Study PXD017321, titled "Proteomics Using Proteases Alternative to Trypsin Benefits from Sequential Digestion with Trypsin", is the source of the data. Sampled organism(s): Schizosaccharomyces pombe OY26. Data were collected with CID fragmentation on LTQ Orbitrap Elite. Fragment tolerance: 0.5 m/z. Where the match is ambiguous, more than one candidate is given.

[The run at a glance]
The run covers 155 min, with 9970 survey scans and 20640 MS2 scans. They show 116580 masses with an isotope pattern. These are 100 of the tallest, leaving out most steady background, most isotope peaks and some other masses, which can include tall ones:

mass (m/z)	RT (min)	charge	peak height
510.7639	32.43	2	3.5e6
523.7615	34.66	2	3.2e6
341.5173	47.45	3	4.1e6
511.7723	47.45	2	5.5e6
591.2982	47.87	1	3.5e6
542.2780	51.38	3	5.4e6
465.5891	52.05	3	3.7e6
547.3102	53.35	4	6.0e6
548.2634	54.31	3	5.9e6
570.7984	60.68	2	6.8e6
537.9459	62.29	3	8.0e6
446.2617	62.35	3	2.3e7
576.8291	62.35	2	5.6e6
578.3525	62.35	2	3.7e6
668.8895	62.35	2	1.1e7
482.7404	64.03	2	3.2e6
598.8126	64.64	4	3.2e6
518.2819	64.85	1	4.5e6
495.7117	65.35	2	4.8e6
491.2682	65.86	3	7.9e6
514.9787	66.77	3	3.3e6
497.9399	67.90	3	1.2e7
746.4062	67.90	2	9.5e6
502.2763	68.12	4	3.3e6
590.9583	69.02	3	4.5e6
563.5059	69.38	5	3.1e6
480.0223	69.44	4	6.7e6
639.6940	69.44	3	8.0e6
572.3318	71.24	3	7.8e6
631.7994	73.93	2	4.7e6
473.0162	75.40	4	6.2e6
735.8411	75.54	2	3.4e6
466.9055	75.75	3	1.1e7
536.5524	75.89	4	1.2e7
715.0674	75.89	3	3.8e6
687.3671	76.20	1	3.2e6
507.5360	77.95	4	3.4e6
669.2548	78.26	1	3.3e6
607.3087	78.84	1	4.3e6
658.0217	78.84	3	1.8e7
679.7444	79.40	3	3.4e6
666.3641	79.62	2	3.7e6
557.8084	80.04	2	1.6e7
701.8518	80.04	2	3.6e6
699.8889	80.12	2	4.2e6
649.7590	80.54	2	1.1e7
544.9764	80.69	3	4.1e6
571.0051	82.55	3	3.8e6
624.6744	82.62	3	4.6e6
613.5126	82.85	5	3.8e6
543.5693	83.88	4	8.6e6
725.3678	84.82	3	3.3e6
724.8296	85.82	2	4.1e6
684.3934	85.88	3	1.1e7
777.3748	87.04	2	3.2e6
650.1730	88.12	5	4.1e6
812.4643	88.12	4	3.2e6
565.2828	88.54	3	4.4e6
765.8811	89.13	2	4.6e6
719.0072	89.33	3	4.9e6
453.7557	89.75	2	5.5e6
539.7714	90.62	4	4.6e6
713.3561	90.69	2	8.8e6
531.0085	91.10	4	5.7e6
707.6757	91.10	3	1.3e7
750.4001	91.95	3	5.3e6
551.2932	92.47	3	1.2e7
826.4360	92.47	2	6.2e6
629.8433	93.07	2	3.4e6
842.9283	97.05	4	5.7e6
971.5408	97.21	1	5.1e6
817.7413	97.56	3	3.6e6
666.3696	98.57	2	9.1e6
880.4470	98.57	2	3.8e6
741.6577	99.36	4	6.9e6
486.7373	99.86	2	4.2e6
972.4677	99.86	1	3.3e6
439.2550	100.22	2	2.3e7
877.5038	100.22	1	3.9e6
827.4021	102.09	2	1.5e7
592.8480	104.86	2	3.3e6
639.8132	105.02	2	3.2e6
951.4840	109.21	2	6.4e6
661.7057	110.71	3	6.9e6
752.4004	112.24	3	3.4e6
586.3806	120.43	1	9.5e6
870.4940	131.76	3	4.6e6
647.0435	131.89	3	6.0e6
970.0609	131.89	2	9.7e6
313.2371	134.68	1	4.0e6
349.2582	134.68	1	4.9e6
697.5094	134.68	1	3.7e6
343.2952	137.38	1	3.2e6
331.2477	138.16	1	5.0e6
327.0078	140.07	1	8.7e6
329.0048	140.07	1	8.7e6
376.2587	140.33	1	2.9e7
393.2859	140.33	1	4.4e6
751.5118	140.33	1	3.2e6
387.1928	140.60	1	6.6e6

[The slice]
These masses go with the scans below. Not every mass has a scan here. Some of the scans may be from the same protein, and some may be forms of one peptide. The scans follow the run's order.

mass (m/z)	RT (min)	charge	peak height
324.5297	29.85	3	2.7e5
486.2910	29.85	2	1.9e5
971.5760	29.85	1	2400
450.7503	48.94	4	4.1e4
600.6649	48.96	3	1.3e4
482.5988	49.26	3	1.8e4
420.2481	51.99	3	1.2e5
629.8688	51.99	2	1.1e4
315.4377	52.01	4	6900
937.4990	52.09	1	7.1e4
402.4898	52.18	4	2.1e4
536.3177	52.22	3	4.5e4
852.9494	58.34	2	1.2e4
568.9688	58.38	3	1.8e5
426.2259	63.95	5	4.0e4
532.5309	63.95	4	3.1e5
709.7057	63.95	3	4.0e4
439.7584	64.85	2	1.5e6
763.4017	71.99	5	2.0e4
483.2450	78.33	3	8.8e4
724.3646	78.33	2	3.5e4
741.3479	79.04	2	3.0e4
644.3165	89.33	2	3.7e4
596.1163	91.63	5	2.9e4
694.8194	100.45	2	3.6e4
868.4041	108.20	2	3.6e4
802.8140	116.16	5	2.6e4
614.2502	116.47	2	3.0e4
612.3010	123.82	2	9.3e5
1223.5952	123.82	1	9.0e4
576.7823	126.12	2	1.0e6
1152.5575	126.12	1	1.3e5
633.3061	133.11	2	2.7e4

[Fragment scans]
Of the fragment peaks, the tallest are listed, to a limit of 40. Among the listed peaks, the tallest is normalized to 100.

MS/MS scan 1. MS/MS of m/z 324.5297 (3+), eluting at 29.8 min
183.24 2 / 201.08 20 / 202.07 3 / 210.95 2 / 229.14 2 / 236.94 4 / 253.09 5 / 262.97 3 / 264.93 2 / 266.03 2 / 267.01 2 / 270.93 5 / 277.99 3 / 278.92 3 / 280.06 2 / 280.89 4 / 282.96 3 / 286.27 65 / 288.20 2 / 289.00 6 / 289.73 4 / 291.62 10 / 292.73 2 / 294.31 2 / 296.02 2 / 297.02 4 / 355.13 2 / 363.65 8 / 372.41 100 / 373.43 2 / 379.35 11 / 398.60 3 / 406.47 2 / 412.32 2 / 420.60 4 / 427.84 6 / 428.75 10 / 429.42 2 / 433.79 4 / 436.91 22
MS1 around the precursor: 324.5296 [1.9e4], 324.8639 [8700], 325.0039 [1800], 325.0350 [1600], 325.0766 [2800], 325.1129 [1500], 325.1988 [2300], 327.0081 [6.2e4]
Proposed sequence: DLGRKRAGV
Probability: 99%
Annotation:
- 201.08: a2
- 229.14: b2
- 372.41: y7++
- 428.75: y8++

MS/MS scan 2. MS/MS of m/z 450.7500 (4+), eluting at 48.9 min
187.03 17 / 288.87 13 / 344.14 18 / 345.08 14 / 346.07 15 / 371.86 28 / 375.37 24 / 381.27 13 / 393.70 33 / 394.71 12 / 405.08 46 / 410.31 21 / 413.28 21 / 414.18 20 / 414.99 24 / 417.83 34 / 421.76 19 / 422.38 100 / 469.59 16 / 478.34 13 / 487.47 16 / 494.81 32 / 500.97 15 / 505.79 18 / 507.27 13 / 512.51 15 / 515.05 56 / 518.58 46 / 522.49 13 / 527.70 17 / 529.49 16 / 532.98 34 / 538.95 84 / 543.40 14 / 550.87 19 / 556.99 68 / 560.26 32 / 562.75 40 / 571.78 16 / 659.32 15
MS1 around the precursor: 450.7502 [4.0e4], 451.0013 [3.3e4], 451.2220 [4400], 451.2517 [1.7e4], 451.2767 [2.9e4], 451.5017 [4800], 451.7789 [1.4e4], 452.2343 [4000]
Proposed sequence: DAMRAKVQKLVDKPSN
Probability: 99%
Annotation:
- 187.03: b2
- 505.79: b9-H2O++ or y9-H2O++
- 515.05: y9++ or b9++
- 538.95: y14+++
- 556.99: b15+++
- 560.26: y5
- 659.32: y6

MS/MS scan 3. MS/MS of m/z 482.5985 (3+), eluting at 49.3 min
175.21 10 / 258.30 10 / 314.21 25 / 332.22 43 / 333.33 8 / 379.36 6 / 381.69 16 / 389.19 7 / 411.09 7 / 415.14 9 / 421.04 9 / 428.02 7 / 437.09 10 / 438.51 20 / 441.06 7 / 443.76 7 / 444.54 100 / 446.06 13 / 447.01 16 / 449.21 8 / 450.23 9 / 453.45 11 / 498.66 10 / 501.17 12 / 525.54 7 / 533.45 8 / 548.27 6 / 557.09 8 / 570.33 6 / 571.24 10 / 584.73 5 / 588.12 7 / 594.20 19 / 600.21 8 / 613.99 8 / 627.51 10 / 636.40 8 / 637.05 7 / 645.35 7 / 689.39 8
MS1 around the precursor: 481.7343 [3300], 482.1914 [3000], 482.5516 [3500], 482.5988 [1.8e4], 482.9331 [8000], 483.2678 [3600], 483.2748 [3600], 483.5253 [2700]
Proposed sequence: DSSRATAIEALRR
Probability: 99%
Annotation:
- 175.21: y1
- 258.30: y4++
- 314.21: y2-NH3
- 379.36: y6++
- 415.14: y7++
- 444.54: y3 or y12+++
- 501.17: y9++
- 627.51: b12-H2O++ or y5-NH3
- 636.40: b12++
- 689.39: b7

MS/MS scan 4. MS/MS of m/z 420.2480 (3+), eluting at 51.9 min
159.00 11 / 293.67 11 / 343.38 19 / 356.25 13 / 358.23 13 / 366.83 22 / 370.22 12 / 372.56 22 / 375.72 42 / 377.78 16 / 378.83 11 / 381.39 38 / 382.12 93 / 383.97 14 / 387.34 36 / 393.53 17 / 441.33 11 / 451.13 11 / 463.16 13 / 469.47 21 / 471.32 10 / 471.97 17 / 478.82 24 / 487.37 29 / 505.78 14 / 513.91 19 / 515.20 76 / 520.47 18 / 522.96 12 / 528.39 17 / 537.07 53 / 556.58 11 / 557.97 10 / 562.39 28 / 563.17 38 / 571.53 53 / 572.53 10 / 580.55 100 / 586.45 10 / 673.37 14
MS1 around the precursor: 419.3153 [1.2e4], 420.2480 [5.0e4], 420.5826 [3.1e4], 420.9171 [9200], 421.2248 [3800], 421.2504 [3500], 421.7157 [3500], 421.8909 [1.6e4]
Proposed sequence: DAMRAKVQKLV
Probability: 99%
Annotation:
- 159.00: a2
- 293.67: y5++
- 358.23: y6++ or y9+++
- 381.39: b10+++
- 382.12: y10+++
- 393.53: y7++
- 451.13: b8++
- 471.32: y8++
- 487.37: y4
- 515.20: b9++
- 537.07: y9++
- 571.53: b10++
- 586.45: y5
- 673.37: b6

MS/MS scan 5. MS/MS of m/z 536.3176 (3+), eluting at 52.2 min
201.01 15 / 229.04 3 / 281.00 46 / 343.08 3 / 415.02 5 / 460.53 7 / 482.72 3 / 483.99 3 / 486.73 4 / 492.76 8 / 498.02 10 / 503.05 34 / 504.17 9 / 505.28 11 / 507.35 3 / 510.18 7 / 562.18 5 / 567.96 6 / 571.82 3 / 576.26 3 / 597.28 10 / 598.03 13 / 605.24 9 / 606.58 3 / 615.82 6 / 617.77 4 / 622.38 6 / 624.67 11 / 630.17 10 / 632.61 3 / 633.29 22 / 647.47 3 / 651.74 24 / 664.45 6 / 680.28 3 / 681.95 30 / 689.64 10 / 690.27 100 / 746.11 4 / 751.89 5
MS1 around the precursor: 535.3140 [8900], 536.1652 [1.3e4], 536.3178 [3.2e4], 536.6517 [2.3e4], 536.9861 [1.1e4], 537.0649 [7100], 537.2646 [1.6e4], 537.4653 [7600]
Proposed sequence: DINAAITKRNHKLL
Probability: 99%
Annotation:
- 201.01: a2
- 229.04: b2
- 343.08: b3
- 492.76: b13+++ or b9++
- 498.02: y13+++
- 505.28: y8++
- 510.18: y4
- 597.28: y10++
- 617.77: b11++
- 633.29: y11++
- 681.95: b12++
- 690.27: y12++

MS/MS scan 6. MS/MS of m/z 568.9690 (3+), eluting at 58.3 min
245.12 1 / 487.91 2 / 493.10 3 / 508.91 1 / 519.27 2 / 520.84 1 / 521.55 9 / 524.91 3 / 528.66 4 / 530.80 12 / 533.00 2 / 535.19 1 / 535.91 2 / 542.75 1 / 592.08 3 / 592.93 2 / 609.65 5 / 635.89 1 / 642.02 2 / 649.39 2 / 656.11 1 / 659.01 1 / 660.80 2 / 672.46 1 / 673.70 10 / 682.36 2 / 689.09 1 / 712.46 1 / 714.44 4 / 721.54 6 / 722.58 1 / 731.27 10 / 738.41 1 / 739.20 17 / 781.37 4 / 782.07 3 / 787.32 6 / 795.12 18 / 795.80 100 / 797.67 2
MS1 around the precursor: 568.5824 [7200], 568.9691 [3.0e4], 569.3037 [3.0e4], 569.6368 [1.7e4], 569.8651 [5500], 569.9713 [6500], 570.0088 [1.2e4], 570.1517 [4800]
Proposed sequence: DEYIEKRSRGEIIP
Probability: 99%
Annotation:
- 528.66: y9++
- 530.80: y13+++ or b13+++
- 649.39: y11++
- 673.70: b11-H2O++ or b11-NH3++
- 731.27: y12++
- 739.20: b12++
- 795.12: b13++ or y13++

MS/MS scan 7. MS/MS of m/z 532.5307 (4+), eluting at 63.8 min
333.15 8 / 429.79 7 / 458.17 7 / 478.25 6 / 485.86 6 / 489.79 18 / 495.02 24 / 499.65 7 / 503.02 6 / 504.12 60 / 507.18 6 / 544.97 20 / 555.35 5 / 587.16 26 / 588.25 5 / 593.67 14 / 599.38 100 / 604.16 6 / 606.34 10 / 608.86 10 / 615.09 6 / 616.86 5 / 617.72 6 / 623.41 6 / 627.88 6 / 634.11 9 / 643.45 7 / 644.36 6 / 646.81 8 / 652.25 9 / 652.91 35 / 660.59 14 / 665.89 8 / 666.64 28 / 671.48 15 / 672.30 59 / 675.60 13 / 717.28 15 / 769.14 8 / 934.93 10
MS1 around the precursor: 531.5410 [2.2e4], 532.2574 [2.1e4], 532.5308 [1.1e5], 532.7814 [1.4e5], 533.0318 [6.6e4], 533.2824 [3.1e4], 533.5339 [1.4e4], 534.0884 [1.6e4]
Proposed sequence: DGC[Carbamidomethyl]YAKFLNKRGSLQEKL
Probability: 99%
Annotation:
- 333.15: b3
- 544.97: y14+++
- 587.16: y10++
- 599.38: b10++
- 643.45: y11++
- 671.48: y17+++
- 717.28: y6 or y12++
- 934.93: b16++

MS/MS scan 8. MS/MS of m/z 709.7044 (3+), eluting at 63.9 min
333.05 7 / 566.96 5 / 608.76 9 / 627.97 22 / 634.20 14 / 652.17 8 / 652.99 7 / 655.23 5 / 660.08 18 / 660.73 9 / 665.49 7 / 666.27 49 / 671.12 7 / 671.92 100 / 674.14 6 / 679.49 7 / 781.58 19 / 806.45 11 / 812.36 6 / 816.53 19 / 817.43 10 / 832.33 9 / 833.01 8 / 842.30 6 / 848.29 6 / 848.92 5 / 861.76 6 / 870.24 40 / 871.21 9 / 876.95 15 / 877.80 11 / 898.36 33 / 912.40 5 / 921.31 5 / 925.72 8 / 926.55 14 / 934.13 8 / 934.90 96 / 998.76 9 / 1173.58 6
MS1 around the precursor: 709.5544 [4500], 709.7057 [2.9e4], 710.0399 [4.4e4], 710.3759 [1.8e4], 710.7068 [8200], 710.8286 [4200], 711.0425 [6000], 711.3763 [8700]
Proposed sequence: DGC[Carbamidomethyl]YAKFLNKRGSLQEKL
Probability: 90%
Annotation:
- 333.05: b3
- 666.27: b17+++
- 816.53: y14++
- 842.30: b7
- 870.24: b15++
- 898.36: y15++
- 912.40: y8-H2O
- 925.72: b16-H2O++
- 934.90: b16++
- 998.76: b17++

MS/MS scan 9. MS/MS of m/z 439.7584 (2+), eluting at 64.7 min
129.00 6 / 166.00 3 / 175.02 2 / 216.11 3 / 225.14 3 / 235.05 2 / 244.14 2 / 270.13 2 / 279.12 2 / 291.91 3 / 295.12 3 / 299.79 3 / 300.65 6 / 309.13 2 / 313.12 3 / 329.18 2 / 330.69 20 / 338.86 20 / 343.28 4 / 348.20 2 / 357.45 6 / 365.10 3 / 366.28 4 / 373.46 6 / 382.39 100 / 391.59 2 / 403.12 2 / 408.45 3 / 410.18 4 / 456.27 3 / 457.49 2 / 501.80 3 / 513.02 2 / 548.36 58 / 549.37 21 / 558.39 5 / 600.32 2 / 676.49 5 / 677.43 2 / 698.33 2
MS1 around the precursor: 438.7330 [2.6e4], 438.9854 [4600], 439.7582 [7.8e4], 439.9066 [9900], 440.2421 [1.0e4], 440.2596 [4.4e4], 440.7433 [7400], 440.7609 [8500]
Proposed sequence: DSKIRIF
Probability: 99%
Annotation:
- 166.00: y1
- 175.02: a2
- 279.12: y2
- 313.12: b3-H2O
- 338.86: y5++
- 382.39: y6++
- 548.36: y4
- 549.37: y4 13C
- 600.32: b5
- 676.49: y5
- 677.43: y5 13C

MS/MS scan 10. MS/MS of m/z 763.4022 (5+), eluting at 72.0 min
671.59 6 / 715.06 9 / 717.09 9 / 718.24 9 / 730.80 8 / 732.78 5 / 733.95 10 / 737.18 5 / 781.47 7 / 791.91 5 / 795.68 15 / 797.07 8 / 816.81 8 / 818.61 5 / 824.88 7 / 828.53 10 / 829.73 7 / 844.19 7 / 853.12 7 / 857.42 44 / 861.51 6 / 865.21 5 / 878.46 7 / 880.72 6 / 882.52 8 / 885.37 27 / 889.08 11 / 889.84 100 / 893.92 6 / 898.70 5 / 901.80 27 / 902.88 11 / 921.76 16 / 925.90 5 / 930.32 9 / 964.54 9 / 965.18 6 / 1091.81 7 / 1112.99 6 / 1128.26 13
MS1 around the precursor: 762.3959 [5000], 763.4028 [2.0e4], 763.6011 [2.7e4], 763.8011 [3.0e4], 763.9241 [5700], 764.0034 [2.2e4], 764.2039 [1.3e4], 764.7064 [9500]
Proposed sequence: DEYIEKRSRGEIIPDGC[Carbamidomethyl]YAKFLNKRGSLQEKL
Probability: 60%
Other contenders: none of these [40%]
Annotation:
- 717.09: y12++
- 795.68: b13++
- 901.80: b15++
- 930.32: b16++ or y8

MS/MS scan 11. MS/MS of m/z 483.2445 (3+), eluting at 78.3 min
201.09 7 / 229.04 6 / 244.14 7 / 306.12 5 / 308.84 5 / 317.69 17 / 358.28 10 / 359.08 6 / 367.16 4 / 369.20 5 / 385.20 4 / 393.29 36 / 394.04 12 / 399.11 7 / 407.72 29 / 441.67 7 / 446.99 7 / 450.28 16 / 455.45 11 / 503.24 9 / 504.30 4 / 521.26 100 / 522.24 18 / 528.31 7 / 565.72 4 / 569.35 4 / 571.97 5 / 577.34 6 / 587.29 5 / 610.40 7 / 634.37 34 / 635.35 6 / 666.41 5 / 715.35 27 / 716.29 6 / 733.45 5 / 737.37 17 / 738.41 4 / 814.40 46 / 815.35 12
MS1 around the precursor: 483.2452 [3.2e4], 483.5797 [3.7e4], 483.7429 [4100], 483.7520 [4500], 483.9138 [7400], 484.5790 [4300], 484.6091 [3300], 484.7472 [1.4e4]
Proposed sequence: DDKVEQVLQSMR
Probability: 99%
Annotation:
- 306.12: y2
- 317.69: y5++
- 358.28: b6++ or y6-H2O++
- 367.16: y6++
- 393.29: y3
- 407.72: b7++
- 455.45: b8-H2O++
- 503.24: y4-H2O
- 521.26: y4
- 522.24: y4 13C
- 528.31: b9++
- 569.35: b5-H2O
- 571.97: b10++
- 587.29: b5
- 634.37: y5
- 635.35: y5 13C
- 715.35: b6
- 716.29: b6 13C
- 733.45: y6
- 814.40: b7
- 815.35: b7 13C

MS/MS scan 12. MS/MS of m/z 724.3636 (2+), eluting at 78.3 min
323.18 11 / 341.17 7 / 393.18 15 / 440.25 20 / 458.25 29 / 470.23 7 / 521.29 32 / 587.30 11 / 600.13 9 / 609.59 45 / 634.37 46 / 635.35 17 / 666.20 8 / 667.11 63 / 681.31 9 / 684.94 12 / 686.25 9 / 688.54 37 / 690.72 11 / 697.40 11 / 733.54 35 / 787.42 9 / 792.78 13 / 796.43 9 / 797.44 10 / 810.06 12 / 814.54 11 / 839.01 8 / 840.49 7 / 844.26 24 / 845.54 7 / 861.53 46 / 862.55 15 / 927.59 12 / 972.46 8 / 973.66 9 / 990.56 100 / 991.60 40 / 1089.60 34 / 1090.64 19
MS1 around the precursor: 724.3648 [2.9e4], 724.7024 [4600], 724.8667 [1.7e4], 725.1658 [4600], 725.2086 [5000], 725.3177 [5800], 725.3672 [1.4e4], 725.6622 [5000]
Same neutral mass as scan 11, at another charge and at about the same time. Shared peaks include that scan's b5, b7, y3, y4, y5 and y6.
Proposed sequence: DDKVEQVLQSMR
Probability: 99%
Annotation:
- 341.17: b3-H2O
- 393.18: y3
- 440.25: b4-H2O
- 458.25: b4
- 521.29: y4
- 587.30: b5
- 609.59: y10++
- 634.37: y5
- 635.35: y5 13C
- 667.11: y11++
- 697.40: b6-H2O
- 733.54: y6
- 796.43: b7-H2O
- 797.44: b7-NH3
- 814.54: b7
- 861.53: y7
- 862.55: y7 13C
- 927.59: b8
- 990.56: y8
- 991.60: y8 13C
- 1089.60: y9
- 1090.64: y9 13C

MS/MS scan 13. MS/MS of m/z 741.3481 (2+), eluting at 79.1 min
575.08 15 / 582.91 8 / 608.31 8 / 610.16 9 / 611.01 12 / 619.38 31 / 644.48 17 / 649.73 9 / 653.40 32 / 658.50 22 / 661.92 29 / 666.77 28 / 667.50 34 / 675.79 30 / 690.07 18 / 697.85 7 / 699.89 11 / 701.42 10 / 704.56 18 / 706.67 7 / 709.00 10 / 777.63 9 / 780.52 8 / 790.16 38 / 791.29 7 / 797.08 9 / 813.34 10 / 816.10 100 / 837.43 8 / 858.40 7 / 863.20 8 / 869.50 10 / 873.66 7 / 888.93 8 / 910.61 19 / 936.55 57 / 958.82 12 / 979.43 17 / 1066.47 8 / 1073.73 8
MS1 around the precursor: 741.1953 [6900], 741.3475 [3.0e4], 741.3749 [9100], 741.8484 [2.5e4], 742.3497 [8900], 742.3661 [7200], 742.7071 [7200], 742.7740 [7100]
Proposed sequence: DNSVREDYSNGLL
Probability: 99%
Annotation:
- 619.38: b11++
- 701.42: b6
- 910.61: y8
- 979.43: b8

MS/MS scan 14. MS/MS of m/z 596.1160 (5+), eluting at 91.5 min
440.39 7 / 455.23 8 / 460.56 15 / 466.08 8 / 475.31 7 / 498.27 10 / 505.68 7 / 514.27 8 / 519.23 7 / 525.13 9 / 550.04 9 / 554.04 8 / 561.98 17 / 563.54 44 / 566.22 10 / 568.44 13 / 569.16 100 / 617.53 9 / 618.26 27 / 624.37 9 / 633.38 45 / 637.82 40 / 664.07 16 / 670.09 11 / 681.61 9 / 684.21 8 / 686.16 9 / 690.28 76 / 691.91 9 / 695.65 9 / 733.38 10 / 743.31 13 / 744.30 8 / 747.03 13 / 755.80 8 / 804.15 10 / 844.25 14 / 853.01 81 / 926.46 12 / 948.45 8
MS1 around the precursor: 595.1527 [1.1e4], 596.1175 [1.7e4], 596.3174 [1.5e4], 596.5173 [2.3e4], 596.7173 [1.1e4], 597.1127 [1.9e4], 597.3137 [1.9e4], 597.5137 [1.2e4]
Against scan 5, this peptide measures about 1369.61 Da heavier. Recurring here: scan 5's y11++, y12++ and y13+++.
Proposed sequence: DPISRFC[Carbamidomethyl]SYFPDINAAITKRNHKLL
Probability: 99%
Annotation:
- 460.56: y12+++
- 498.27: y13+++
- 561.98: y9++
- 569.16: b5
- 624.37: y5
- 633.38: y11++
- 686.16: b11++
- 690.28: y12++
- 733.38: b19+++
- 743.31: b12++
- 804.15: y14++
- 926.46: y16++

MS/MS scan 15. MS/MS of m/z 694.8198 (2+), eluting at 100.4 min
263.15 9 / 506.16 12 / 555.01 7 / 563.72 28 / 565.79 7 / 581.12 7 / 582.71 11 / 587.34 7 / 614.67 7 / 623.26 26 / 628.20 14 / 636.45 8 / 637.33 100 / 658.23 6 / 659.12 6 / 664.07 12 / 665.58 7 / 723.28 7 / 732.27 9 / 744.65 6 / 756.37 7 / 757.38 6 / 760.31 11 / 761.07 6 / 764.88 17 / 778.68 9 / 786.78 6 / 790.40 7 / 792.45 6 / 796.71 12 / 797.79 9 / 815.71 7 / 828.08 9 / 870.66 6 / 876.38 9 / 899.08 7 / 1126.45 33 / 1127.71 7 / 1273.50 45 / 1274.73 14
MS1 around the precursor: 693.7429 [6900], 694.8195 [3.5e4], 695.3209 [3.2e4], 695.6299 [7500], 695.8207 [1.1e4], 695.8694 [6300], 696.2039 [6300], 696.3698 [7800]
Proposed sequence: DPISRFC[Carbamidomethyl]SYFP
Probability: 65%
Other contenders: none of these [35%]
Annotation:
- 263.15: y2
- 563.72: b9++
- 628.20: b10-H2O++ or y10-H2O++
- 637.33: y10++ or b10++
- 876.38: b7
- 1126.45: b9
- 1273.50: y10 or b10

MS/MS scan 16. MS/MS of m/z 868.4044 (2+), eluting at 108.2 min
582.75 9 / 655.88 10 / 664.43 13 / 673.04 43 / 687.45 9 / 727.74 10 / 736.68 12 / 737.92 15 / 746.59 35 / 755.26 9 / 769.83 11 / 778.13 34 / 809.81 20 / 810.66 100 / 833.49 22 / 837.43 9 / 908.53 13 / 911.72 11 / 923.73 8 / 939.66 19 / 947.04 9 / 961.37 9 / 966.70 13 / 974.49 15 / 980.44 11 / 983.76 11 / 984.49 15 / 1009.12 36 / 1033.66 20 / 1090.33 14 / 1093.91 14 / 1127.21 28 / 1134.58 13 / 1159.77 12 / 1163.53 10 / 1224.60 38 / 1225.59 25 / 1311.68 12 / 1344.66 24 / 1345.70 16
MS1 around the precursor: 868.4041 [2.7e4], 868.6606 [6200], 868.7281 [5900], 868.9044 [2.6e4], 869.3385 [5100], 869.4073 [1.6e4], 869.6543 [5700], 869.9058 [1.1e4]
Proposed sequence: DEFPLC[Carbamidomethyl]IHLVSNEY
Probability: 99%
Annotation:
- 673.04: y11++
- 746.59: y12++
- 778.13: b13++
- 810.66: y13++
- 974.49: y8
- 1134.58: y9
- 1224.60: b10
- 1225.59: b10 13C
- 1311.68: b11
- 1344.66: y11
- 1345.70: y11 13C

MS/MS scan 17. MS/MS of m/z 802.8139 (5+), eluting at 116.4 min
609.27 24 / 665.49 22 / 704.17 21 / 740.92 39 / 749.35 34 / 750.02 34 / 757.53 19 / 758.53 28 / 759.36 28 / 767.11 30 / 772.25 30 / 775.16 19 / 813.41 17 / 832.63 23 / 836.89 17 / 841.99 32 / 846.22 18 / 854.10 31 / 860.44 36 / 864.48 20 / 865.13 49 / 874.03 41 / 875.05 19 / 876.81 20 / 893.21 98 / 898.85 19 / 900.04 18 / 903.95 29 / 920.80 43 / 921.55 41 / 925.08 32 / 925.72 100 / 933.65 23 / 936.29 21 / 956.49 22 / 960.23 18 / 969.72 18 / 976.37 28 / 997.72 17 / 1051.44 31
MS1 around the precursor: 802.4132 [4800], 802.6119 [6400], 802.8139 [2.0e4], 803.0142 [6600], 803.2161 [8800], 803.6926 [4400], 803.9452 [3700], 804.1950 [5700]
Proposed sequence: none found

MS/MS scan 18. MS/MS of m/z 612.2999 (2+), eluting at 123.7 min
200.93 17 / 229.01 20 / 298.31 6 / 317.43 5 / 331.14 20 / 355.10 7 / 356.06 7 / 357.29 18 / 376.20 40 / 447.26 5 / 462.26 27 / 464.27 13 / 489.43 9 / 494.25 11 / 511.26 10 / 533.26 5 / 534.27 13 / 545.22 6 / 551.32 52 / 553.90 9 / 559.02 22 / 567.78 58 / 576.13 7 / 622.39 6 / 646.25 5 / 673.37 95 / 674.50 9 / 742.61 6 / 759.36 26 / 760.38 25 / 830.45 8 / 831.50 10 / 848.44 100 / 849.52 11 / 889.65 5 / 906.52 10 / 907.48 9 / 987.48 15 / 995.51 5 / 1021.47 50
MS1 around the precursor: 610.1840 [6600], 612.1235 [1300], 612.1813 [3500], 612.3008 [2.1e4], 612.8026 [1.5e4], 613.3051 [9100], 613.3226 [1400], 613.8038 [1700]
Proposed sequence: DLFPEASFNLA
Probability: 99%
Annotation:
- 229.01: b2
- 376.20: b3
- 447.26: y4-NH3
- 464.27: y4
- 533.26: y5-H2O
- 534.27: y5-NH3
- 551.32: y5
- 622.39: y6
- 673.37: b6
- 674.50: b6 13C
- 760.38: b7
- 830.45: y8-H2O
- 831.50: y8-NH3
- 848.44: y8
- 849.52: y8 13C
- 907.48: b8
- 995.51: y9
- 1021.47: b9

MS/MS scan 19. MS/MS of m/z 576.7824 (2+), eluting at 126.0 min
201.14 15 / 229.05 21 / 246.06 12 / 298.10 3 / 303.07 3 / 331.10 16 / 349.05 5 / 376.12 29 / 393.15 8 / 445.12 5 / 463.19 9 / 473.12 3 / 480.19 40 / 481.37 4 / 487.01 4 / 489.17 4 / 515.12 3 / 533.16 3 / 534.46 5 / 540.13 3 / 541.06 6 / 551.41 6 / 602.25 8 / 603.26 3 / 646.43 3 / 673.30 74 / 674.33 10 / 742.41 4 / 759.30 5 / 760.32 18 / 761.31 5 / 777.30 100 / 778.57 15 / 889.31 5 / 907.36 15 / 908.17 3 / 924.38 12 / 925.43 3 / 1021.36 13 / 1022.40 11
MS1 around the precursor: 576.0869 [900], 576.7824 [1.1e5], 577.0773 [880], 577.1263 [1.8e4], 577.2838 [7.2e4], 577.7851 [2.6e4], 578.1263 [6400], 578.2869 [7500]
Against scan 18, the neutral mass is about 71.03 Da lighter. The peaks in common include scan 18's b2, b3, b6, b7, b8 and b9. Moved by the same mass: scan 18's y4 to 393.15 (y3 here), y5 to 480.19 (y4 here), y8 to 777.30 (y7 here), y9 to 924.38 (y8 here).
Proposed sequence: DLFPEASFNL
Probability: 99%
Annotation:
- 201.14: a2
- 229.05: b2
- 246.06: y2
- 376.12: b3
- 393.15: y3
- 445.12: a4
- 463.19: y4-NH3
- 473.12: b4
- 480.19: y4
- 481.37: y4 13C
- 533.16: y5-H2O
- 602.25: b5
- 603.26: b5 13C
- 673.30: b6
- 674.33: b6 13C
- 742.41: b7-H2O
- 759.30: y7-H2O
- 760.32: b7
- 761.31: b7 13C
- 777.30: y7
- 889.31: b8-H2O
- 907.36: b8
- 908.17: b8 13C
- 924.38: y8
- 925.43: y8 13C
- 1021.36: b9

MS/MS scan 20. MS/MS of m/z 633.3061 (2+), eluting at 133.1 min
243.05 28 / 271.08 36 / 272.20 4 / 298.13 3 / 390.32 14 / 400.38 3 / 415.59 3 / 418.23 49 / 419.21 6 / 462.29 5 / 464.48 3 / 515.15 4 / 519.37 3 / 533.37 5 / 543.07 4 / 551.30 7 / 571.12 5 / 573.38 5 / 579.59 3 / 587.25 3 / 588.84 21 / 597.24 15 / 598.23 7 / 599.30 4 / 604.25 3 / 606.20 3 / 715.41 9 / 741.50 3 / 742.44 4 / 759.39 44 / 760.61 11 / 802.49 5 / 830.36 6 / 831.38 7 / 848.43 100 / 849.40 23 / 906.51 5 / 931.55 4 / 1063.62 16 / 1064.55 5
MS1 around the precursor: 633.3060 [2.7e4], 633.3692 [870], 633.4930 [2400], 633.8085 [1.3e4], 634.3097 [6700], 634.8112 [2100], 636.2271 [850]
Compared with scan 18, the neutral mass is about 42.01 Da heavier. Shared peaks include scan 18's y5 and y8. Moved by the same mass: scan 18's b2 to 271.08, b3 to 418.23, b6 to 715.41, b7 to 802.49, b9 to 1063.62.
Proposed sequence: [Acetyl]-DLFPEASFNLA
Probability: 90%
Annotation:
- 243.05: a2
- 271.08: b2
- 390.32: a3
- 418.23: b3
- 419.21: b3 13C
- 515.15: b4
- 533.37: y5-H2O
- 551.30: y5
- 604.25: y6-H2O
- 715.41: b6
- 802.49: b7
- 830.36: y8-H2O
- 831.38: y8-NH3
- 848.43: y8
- 849.40: y8 13C
- 931.55: b8-H2O
- 1063.62: b9
- 1064.55: b9 13C

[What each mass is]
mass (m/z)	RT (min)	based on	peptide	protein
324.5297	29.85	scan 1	DLGRKRAGV	rpl1001 (or a close relative)
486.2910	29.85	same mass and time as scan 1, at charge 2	DLGRKRAGV	rpl1001 (or a close relative)
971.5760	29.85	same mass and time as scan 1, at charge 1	DLGRKRAGV	rpl1001 (or a close relative)
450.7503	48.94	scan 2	DAMRAKVQKLVDKPSN	hob3
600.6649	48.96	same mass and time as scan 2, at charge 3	DAMRAKVQKLVDKPSN	hob3
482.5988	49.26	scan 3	DSSRATAIEALRR	rpl1001 (or a close relative)
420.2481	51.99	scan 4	DAMRAKVQKLV	hob3
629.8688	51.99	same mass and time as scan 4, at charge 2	DAMRAKVQKLV	hob3
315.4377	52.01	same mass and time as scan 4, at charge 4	DAMRAKVQKLV	hob3
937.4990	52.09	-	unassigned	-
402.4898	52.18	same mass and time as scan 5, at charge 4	DINAAITKRNHKLL	hob3
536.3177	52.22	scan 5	DINAAITKRNHKLL	hob3
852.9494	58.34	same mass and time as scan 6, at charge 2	DEYIEKRSRGEIIP	rpl1001 (or a close relative)
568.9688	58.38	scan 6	DEYIEKRSRGEIIP	rpl1001 (or a close relative)
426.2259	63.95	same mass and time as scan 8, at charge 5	DGC[Carbamidomethyl]YAKFLNKRGSLQEKL	rpl1001 (or a close relative)
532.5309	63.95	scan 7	DGC[Carbamidomethyl]YAKFLNKRGSLQEKL	rpl1001 (or a close relative)
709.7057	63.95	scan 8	DGC[Carbamidomethyl]YAKFLNKRGSLQEKL	rpl1001 (or a close relative)
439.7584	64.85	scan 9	DSKIRIF	rpl1001 (or a close relative)
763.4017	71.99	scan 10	DEYIEKRSRGEIIPDGC[Carbamidomethyl]YAKFLNKRGSLQEKL (uncertain)	rpl1001 (or a close relative), if the peptide is right
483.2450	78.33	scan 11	DDKVEQVLQSMR	hob3
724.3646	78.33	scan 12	DDKVEQVLQSMR	hob3
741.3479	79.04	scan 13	DNSVREDYSNGLL	hob3
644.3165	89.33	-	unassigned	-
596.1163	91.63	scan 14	DPISRFC[Carbamidomethyl]SYFPDINAAITKRNHKLL	hob3
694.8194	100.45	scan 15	DPISRFC[Carbamidomethyl]SYFP (uncertain)	hob3, if the peptide is right
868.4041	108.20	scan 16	DEFPLC[Carbamidomethyl]IHLVSNEY	rpl1001 (or a close relative)
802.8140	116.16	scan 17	unassigned	-
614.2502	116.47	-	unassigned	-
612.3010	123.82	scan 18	DLFPEASFNLA	rpl1001 (or a close relative)
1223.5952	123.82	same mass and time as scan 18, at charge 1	DLFPEASFNLA	rpl1001 (or a close relative)
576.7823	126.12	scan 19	DLFPEASFNL	rpl1001 (or a close relative)
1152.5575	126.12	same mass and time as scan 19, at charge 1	DLFPEASFNL	rpl1001 (or a close relative)
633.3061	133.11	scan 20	[Acetyl]-DLFPEASFNLA	rpl1001 (or a close relative)

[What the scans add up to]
- Scans 1, 3, 6, 7, 8, 9, 16, 18, 19 and 20: 8 peptides of Large ribosomal subunit protein uL16A (rpl1001, Q09127). These scans cover residues 28-57, 142-154 and 179-221 of its 221 residues. Each could also come from a close relative. Scan 10 may belong here too.
- Scans 2, 4, 5, 11, 12, 13 and 14: 6 peptides of Protein hob3 (hob3, Q9UUM7). These scans cover residues 116-140, 143-158 and 229-253 of its 264 residues. Scan 15 may belong here too.